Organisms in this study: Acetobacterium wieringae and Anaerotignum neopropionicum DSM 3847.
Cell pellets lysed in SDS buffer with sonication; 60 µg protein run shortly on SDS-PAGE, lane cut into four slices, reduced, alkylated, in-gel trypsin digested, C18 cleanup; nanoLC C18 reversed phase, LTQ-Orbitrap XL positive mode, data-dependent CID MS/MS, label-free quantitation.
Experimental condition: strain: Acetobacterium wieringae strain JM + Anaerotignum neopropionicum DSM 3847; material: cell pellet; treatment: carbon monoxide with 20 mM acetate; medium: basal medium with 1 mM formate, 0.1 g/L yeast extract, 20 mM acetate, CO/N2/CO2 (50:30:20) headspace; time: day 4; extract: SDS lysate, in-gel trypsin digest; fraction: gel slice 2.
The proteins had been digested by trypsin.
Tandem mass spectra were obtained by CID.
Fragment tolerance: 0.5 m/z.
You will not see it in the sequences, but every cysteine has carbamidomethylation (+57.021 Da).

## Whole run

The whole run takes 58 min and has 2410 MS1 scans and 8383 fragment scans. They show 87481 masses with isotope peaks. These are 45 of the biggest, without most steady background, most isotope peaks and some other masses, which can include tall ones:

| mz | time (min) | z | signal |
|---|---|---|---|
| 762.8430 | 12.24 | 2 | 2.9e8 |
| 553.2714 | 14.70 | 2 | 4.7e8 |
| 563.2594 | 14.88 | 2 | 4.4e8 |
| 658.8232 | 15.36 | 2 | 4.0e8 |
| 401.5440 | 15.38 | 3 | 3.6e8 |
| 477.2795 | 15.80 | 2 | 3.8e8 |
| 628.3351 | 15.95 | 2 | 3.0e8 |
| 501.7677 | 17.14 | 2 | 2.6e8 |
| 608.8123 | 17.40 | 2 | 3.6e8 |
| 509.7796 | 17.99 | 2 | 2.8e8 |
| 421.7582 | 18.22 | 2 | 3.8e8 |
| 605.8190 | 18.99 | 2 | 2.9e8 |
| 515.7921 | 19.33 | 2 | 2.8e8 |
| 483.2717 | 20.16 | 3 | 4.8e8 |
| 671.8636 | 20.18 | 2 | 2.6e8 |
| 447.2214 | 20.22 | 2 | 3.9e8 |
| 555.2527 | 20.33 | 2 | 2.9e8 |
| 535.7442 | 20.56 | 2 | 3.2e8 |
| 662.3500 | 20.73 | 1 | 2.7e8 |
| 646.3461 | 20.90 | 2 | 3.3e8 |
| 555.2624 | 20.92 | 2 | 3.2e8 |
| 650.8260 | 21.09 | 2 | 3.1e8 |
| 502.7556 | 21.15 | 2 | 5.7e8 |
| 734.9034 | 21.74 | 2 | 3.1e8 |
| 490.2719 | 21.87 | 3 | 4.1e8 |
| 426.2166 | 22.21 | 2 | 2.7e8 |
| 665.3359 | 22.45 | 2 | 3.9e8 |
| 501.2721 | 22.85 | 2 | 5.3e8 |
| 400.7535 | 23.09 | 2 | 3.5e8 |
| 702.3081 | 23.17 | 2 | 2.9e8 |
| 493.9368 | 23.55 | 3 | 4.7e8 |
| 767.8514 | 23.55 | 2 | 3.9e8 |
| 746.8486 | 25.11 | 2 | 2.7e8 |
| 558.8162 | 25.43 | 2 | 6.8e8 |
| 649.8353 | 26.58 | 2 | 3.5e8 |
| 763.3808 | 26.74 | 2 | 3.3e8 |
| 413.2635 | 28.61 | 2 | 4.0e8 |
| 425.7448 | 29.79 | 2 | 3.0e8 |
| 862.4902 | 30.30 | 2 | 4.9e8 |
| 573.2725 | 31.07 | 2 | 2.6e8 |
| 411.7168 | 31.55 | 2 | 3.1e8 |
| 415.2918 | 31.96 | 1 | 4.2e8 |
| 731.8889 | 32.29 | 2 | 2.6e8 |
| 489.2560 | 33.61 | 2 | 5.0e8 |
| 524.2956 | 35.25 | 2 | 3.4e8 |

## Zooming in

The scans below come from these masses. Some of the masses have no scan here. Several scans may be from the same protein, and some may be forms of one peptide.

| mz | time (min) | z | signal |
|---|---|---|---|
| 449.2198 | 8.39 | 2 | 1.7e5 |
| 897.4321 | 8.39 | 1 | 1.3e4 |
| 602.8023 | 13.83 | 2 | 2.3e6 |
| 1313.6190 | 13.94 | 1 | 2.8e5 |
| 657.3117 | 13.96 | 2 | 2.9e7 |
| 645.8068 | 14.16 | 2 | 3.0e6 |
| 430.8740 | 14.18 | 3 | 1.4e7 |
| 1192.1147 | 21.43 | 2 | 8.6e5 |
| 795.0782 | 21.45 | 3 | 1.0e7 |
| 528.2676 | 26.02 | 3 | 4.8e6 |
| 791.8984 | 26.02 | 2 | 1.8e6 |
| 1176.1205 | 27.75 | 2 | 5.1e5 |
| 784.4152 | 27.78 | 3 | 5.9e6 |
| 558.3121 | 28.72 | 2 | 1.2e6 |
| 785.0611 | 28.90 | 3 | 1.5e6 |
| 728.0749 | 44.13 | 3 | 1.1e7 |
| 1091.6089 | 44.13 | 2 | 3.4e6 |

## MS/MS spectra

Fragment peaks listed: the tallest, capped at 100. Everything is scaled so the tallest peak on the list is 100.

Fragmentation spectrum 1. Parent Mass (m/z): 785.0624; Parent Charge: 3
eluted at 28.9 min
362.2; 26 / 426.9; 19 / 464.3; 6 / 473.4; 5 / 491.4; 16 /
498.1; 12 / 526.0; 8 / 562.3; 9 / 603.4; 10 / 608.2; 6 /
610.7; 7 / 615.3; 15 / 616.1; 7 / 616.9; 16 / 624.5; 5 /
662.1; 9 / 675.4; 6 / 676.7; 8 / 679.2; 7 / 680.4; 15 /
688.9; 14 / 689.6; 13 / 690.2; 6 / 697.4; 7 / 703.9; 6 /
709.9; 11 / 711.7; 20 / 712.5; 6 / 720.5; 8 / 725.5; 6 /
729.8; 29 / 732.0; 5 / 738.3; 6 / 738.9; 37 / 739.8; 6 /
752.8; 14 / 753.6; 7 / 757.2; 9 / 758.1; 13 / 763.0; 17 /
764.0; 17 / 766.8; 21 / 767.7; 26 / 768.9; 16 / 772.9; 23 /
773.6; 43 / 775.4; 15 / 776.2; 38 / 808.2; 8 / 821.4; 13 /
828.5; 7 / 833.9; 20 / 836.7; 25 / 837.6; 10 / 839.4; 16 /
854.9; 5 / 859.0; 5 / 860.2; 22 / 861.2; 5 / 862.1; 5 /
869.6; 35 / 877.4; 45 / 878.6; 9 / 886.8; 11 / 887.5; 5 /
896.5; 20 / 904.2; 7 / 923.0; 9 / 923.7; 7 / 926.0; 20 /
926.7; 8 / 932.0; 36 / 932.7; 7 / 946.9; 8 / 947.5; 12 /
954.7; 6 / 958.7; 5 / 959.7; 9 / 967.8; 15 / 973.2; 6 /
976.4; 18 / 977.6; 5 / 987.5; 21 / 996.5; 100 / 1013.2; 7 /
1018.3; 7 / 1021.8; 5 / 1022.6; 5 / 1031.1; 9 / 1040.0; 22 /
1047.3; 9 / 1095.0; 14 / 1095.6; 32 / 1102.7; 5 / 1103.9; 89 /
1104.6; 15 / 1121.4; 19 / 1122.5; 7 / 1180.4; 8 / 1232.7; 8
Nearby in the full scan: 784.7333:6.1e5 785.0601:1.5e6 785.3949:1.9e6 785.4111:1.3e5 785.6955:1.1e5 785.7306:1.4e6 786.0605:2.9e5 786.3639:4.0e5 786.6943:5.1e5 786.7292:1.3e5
Candidate sequences:
- KTSM[Oxidation]PSVLIEAGFVSNNAESQK, probability 99%
From: MurNAc-LAA domain-containing protein (FXB42_04285, A0A5D0WT33)
Fragment matches:
ion	m/z
y_3	362.2
b_4	464.3
y_5	562.3
b_13^2	689.6
b_14^2	738.9
b_15-18^2	773.6
b_16^2	839.4
b_8 or y_8-17	860.2
y_8	877.4
b_17^2	896.5
b_18^2	932.0
y_9	976.4
y_9 M+1	977.6
b_19^2	996.5
b_20-18^2	1031.1
b_20^2	1040.0
b_10	1102.7
b_21^2	1103.9
y_11	1180.4

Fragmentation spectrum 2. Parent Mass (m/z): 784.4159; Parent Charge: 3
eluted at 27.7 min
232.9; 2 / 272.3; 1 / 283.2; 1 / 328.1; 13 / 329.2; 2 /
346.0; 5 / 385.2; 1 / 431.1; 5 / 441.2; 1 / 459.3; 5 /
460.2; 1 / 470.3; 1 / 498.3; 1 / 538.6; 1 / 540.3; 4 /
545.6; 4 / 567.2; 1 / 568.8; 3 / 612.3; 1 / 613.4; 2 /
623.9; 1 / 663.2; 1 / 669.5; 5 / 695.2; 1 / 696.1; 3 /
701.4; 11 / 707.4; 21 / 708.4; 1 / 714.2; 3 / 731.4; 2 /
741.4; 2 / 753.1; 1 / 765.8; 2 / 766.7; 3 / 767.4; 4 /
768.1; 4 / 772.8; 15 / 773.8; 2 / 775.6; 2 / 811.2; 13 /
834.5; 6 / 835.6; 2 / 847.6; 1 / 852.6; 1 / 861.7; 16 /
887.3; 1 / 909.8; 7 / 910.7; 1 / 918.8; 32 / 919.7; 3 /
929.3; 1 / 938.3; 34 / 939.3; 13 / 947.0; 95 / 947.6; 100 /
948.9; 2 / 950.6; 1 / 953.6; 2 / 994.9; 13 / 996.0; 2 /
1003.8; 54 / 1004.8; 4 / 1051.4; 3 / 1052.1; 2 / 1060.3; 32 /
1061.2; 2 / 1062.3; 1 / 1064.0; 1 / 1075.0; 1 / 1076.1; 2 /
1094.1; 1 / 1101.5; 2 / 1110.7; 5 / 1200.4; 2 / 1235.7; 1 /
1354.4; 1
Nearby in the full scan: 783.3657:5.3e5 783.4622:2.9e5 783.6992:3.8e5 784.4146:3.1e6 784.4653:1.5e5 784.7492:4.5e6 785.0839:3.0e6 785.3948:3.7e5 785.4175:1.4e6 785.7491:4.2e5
Candidate sequences:
- MTLLGNTSANITATKPMTASTVK, probability 99%
From: MurNAc-LAA domain-containing protein (FXB42_04285, A0A5D0WT33)
Fragment matches:
ion	m/z
b_3-18	328.1
b_3	346.0
b_4	459.3
b_4 M+1	460.2
y_20^3	669.5
y_21-18^3	701.4
y_21^3	707.4
y_15^2	767.4
y_16^2	811.2
y_8	834.5
y_8 M+1	835.6
y_17^2	861.7
y_18^2	918.8
y_19-18^2	938.3
y_19^2	947.0
y_20^2	1003.8
y_21-18^2	1051.4
y_21^2	1060.3
y_22^2	1110.7

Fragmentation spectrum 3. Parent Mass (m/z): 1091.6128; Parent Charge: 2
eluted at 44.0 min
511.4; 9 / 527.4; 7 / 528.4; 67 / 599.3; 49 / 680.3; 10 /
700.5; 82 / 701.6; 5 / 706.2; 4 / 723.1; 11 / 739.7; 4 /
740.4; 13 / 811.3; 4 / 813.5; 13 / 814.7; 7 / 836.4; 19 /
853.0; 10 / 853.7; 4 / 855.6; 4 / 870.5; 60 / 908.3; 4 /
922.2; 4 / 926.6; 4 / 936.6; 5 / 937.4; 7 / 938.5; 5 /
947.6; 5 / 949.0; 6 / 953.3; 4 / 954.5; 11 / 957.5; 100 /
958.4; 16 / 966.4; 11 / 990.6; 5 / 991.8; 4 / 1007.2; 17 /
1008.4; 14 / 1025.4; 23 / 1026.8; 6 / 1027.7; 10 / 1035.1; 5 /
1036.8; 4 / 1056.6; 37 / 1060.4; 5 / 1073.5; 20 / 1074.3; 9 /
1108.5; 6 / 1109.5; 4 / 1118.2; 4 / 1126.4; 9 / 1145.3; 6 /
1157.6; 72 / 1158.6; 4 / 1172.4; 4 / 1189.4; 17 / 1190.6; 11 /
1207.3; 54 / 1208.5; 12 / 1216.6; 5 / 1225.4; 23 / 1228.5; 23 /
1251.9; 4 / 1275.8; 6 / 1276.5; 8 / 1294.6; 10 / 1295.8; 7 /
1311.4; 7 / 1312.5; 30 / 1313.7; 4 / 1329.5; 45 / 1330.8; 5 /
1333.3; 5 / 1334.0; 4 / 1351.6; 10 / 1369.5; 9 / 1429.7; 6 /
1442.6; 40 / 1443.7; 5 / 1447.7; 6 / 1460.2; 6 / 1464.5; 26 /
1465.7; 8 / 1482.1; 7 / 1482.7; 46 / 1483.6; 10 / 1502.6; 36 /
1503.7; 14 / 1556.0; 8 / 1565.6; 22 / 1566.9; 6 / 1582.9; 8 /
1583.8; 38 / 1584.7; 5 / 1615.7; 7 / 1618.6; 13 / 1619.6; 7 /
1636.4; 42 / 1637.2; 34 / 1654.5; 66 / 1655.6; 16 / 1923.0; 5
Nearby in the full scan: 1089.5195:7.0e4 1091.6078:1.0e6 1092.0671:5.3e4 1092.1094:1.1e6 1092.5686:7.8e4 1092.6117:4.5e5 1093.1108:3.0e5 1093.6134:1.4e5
Candidate sequences:
- AVVNENIITATVSGITAPNGIK, probability 99%
From: MurNAc-LAA domain-containing protein (FXB42_04285, A0A5D0WT33)
Fragment matches:
ion	m/z
y_5	528.4
y_6	599.3
y_7	700.5
y_7 M+1	701.6
b_7-17	723.1
b_7	740.4
y_8	813.5
y_8 M+1	814.7
b_8-17	836.4
y_9	870.5
a_9	926.6
b_9-17	937.4
b_9-17 M+1	938.5
b_9	954.5
y_10	957.5
y_10 M+1	958.4
b_10	1025.4
y_11	1056.6
b_11-18	1108.5
b_11	1126.4
y_12	1157.6
y_12 M+1	1158.6
b_12	1225.4
y_13	1228.5
b_13-18	1294.6
b_13	1312.5
b_13 M+1	1313.7
y_14	1329.5
b_14-18	1351.6
b_14	1369.5
y_15	1442.6
y_15 M+1	1443.7
b_15	1482.7
b_15 M+1	1483.6
y_16	1556.0
b_16-18	1565.6
b_16	1583.8
b_16 M+1	1584.7
b_20	1923.0

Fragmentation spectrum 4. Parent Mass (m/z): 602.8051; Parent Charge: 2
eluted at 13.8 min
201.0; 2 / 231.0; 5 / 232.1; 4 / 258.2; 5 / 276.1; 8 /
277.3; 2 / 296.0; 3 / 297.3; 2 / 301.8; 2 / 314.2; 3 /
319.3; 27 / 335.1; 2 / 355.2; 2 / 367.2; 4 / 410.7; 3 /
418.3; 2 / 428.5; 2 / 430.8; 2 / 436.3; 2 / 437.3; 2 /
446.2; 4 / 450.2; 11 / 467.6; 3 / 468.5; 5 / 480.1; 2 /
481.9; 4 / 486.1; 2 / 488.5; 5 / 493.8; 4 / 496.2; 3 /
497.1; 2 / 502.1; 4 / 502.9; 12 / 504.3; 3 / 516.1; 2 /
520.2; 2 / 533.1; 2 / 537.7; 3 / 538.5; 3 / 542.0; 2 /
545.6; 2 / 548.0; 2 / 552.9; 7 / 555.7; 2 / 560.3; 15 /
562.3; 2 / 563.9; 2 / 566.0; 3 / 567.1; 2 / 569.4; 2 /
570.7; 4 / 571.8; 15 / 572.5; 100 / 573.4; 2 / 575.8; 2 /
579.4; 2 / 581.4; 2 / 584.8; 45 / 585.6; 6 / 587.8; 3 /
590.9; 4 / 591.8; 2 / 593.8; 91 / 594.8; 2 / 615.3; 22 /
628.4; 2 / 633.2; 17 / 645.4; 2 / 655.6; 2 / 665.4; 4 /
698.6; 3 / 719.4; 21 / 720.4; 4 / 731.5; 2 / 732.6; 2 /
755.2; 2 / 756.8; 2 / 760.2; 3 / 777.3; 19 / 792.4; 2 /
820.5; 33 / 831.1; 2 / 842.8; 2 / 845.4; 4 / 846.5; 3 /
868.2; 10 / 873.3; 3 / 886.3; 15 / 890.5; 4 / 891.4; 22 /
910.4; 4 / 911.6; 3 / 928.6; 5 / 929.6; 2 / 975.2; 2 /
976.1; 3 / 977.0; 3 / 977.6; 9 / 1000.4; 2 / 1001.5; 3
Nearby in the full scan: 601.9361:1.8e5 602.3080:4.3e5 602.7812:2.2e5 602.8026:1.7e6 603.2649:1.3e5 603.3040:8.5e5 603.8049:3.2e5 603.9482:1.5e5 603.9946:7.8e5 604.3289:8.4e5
Candidate sequences:
- EALATM[Oxidation]PGVSGR, probability 99%
From: UDP-N-acetylmuramoyl-L-alanyl-D-glutamate--L-lysine ligase (murE, A0A1F2PJ54)
Fragment matches:
ion	m/z
b_3	314.2
y_3	319.3
b_4-18	367.2
y_10^2	502.9
y_6	572.5
y_6 M+1	573.4
precursor-18^2	593.8
b_6-18	615.3
b_6	633.2
y_7	719.4
y_7 M+1	720.4
y_8	820.5
b_9-18	868.2
b_9	886.3
y_9	891.4

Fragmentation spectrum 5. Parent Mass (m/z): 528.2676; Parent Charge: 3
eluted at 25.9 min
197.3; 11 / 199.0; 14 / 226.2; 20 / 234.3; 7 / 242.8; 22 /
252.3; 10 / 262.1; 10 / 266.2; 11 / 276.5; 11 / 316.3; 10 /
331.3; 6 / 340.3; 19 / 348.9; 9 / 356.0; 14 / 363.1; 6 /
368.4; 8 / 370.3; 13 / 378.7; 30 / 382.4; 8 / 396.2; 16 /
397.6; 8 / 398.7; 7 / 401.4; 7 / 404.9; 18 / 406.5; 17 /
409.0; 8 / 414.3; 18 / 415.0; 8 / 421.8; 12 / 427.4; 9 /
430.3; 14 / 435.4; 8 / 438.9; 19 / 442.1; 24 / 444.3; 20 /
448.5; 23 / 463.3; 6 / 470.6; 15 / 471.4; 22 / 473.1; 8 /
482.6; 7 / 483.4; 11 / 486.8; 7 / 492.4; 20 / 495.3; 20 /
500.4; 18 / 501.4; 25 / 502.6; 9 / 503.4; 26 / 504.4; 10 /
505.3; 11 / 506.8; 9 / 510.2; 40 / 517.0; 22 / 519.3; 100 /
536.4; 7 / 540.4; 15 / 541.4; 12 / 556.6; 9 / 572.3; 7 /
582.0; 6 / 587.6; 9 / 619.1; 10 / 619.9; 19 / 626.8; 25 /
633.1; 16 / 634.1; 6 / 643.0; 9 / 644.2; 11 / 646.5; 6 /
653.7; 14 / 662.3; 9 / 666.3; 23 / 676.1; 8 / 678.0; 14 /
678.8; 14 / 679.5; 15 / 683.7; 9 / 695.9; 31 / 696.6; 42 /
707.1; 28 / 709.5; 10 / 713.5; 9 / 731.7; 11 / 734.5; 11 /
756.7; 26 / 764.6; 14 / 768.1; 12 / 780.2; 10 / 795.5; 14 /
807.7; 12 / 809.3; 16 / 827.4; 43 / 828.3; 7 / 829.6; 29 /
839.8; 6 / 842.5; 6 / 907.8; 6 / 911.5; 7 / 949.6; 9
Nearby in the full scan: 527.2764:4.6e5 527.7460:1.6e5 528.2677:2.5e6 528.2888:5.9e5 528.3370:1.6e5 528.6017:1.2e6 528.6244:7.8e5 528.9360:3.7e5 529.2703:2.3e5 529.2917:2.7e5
Candidate sequences:
- SKELANLMNSNFSK, probability 98%
From: MurNAc-LAA domain-containing protein (FXB42_04285, A0A5D0WT33)
Fragment matches:
ion	m/z
y_2	234.3
y_7^2	414.3
b_8-18^2	435.4
b_8^2	444.3
y_4	495.3
b_9^2 or a_5	501.4
y_11^2	619.9
y_6	696.6
y_7	827.4
y_7 M+1	828.3

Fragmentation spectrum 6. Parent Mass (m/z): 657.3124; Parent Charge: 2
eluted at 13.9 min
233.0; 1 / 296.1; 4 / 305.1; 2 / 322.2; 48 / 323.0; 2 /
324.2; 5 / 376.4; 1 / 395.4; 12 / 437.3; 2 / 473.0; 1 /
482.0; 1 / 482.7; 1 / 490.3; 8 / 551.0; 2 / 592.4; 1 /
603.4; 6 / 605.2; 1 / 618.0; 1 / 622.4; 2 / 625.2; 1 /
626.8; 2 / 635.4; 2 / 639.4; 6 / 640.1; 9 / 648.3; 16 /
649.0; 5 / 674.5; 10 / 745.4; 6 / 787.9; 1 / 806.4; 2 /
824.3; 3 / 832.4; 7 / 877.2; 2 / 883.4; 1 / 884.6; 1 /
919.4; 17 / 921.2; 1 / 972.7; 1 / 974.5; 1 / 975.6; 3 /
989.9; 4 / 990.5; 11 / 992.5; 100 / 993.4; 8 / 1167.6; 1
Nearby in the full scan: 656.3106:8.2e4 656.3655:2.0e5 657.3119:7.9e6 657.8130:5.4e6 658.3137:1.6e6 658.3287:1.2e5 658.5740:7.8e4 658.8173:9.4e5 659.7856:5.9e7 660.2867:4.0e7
Candidate sequences:
- CYASSAALNQTK, probability 99%
From: MurNAc-LAA domain-containing protein (FXB42_04285, A0A5D0WT33)
Fragment matches:
ion	m/z
a_2	296.1
b_2	324.2
b_3	395.4
y_4	490.3
y_5	603.4
b_6	640.1
precursor-18^2	648.3
y_6	674.5
y_7	745.4
b_8	824.3
y_8	832.4
y_9	919.4
y_10	990.5

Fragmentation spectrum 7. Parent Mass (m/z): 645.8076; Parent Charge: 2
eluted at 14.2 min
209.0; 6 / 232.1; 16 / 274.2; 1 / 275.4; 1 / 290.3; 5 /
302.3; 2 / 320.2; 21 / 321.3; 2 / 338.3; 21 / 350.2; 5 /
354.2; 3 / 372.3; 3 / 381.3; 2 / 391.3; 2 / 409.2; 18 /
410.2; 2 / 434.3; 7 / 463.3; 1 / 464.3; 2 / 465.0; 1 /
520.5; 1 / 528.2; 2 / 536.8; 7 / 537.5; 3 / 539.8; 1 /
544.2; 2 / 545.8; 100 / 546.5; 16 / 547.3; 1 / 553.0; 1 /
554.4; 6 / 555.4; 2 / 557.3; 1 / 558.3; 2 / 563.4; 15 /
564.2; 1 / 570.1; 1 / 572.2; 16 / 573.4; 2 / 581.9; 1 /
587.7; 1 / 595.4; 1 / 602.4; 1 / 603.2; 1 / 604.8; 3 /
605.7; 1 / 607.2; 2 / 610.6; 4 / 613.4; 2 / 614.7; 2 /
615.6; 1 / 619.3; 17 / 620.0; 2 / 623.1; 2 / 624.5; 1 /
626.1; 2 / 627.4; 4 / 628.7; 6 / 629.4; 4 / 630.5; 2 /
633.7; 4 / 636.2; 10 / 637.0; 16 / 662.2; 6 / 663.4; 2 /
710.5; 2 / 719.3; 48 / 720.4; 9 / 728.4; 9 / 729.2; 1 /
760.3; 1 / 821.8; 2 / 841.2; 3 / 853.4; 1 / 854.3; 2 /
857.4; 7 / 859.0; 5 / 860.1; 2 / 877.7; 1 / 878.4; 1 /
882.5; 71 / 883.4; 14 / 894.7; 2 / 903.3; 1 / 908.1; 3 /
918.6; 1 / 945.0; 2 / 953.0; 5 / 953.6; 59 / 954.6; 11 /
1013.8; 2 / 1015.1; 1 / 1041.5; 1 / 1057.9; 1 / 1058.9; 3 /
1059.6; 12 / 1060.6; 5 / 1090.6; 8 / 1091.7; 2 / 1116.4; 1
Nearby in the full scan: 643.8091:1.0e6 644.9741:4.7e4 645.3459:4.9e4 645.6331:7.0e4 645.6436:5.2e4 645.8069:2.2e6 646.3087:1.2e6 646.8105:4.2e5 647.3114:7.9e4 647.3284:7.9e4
Candidate sequences:
- SIHAYGVESDGR, probability 99%
From: MurNAc-LAA domain-containing protein (FXB42_04285, A0A5D0WT33)
Fragment matches:
ion	m/z
y_2	232.1
b_3-18	320.2
b_3	338.3
a_4	381.3
b_4	409.2
b_4 M+1	410.2
y_4	434.3
y_10^2	545.8
b_5-18	554.4
b_5-18 M+1	555.4
y_5	563.4
y_5 M+1	564.2
b_5	572.2
b_5 M+1	573.4
precursor-18^2	637.0
b_7-18	710.5
y_7	719.3
y_7 M+1	720.4
b_7	728.4
b_7 M+1	729.2
b_8	857.4
y_8	882.5
y_8 M+1	883.4
y_9	953.6
y_9 M+1	954.6
b_10	1059.6
b_10 M+1	1060.6
y_10	1090.6
y_10 M+1	1091.7

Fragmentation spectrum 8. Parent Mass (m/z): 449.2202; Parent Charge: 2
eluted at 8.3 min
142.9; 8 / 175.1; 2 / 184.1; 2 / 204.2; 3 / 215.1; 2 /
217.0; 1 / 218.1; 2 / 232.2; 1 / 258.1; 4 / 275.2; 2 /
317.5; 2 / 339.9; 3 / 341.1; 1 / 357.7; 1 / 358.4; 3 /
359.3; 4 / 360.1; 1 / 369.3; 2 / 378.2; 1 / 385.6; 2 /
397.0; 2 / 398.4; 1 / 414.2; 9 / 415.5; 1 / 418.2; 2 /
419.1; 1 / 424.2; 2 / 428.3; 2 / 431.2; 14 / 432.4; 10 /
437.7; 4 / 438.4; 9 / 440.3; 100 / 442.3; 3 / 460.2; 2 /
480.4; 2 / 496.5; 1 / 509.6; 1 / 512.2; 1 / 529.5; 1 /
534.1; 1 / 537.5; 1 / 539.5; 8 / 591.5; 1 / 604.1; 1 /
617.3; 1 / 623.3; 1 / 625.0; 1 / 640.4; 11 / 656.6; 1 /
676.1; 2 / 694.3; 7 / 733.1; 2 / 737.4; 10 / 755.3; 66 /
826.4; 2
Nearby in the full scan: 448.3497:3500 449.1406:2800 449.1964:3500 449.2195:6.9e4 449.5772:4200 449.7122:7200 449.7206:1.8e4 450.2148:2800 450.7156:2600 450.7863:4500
Candidate sequences:
- AADTTYAGK, probability 99%
From: MurNAc-LAA domain-containing protein (FXB42_04285, A0A5D0WT33)
Fragment matches:
ion	m/z
b_2	142.9
y_2	204.2
b_3	258.1
y_3	275.2
b_4	359.3
b_4 M+1	360.1
y_7-18^2	369.3
y_4	438.4
precursor-18^2	440.3
b_5-18	442.3
b_5	460.2
y_5	539.5
y_6	640.4
b_7	694.3
y_7-18	737.4
y_7	755.3
y_8	826.4

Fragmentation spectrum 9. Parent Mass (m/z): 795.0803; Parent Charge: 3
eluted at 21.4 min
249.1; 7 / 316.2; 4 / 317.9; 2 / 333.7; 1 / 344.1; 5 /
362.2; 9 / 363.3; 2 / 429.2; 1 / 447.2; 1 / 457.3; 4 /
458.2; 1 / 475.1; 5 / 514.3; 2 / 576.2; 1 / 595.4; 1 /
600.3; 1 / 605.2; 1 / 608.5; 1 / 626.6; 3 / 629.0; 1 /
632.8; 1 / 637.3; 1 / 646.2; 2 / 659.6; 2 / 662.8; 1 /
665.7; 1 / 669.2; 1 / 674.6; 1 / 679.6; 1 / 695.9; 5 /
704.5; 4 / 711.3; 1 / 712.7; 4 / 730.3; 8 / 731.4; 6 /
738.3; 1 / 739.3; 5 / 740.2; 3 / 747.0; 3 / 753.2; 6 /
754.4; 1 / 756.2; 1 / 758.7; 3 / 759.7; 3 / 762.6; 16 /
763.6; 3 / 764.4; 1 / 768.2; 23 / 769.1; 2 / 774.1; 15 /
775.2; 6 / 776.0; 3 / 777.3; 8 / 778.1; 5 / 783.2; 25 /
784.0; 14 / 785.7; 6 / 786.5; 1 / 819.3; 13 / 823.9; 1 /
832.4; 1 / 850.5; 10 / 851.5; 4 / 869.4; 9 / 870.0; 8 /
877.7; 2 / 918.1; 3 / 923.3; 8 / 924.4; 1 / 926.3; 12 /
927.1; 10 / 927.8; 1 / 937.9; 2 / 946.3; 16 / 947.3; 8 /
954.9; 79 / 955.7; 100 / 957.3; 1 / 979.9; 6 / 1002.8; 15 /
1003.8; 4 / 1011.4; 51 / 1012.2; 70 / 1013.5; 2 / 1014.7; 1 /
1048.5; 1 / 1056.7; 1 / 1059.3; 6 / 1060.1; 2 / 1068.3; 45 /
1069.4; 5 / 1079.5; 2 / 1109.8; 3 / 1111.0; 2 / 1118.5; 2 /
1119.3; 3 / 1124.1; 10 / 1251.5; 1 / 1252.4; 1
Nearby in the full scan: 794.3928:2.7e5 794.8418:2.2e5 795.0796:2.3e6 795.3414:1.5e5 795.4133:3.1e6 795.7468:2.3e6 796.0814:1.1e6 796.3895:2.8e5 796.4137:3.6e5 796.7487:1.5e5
Candidate sequences:
- M[Oxidation]TLLGNTSANITATKPM[Oxidation]TASTVK, probability 99%
From: MurNAc-LAA domain-containing protein (FXB42_04285, A0A5D0WT33)
Fragment matches:
ion	m/z
b_2	249.1
b_3-18	344.1
b_3	362.2
b_3 M+1	363.3
b_4-18	457.3
b_4-18 M+1	458.2
b_4	475.1
b_5-18	514.3
y_12^2	626.6
b_6	646.2
b_7-17	730.3
y_16^2	819.3
y_8	850.5
y_8 M+1	851.5
y_17^2	869.4
y_18^2	926.3
y_19-18^2	946.3
y_19^2	954.9
y_20-18^2	1002.8
y_20^2	1011.4
y_21^2	1068.3
y_22^2	1118.5

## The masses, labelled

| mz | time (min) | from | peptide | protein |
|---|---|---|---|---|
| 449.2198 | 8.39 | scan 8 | AADTTYAGK | MurNAc-LAA domain-containing protein (A0A5D0WT33) |
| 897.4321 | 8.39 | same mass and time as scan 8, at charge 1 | AADTTYAGK | MurNAc-LAA domain-containing protein (A0A5D0WT33) |
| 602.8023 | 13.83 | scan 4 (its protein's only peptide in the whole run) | EALATM[Oxidation]PGVSGR | murE (rests on one peptide) |
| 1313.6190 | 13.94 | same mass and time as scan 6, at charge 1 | CYASSAALNQTK | MurNAc-LAA domain-containing protein (A0A5D0WT33) |
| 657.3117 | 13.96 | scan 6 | CYASSAALNQTK | MurNAc-LAA domain-containing protein (A0A5D0WT33) |
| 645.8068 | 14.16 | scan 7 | SIHAYGVESDGR | MurNAc-LAA domain-containing protein (A0A5D0WT33) |
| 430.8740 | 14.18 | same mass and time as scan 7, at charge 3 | SIHAYGVESDGR | MurNAc-LAA domain-containing protein (A0A5D0WT33) |
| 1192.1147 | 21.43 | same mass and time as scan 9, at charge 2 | M[Oxidation]TLLGNTSANITATKPM[Oxidation]TASTVK | MurNAc-LAA domain-containing protein (A0A5D0WT33) |
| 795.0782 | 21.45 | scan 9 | M[Oxidation]TLLGNTSANITATKPM[Oxidation]TASTVK | MurNAc-LAA domain-containing protein (A0A5D0WT33) |
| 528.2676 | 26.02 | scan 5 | SKELANLMNSNFSK | MurNAc-LAA domain-containing protein (A0A5D0WT33) |
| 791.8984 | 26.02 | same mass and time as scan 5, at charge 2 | SKELANLMNSNFSK | MurNAc-LAA domain-containing protein (A0A5D0WT33) |
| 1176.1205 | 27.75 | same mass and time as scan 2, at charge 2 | MTLLGNTSANITATKPMTASTVK | MurNAc-LAA domain-containing protein (A0A5D0WT33) |
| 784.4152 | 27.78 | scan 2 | MTLLGNTSANITATKPMTASTVK | MurNAc-LAA domain-containing protein (A0A5D0WT33) |
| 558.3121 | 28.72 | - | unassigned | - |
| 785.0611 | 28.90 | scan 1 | KTSM[Oxidation]PSVLIEAGFVSNNAESQK | MurNAc-LAA domain-containing protein (A0A5D0WT33) |
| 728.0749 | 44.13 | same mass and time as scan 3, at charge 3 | AVVNENIITATVSGITAPNGIK | MurNAc-LAA domain-containing protein (A0A5D0WT33) |
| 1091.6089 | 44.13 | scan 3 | AVVNENIITATVSGITAPNGIK | MurNAc-LAA domain-containing protein (A0A5D0WT33) |

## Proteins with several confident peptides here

- Scans 1, 2, 3, 5, 6, 7, 8 and 9: 7 peptides of MurNAc-LAA domain-containing protein (FXB42_04285, A0A5D0WT33). These scans cover residues 179-192, 213-234, 655-699, 745-756, 890-901 and 925-933 of its 941 residues.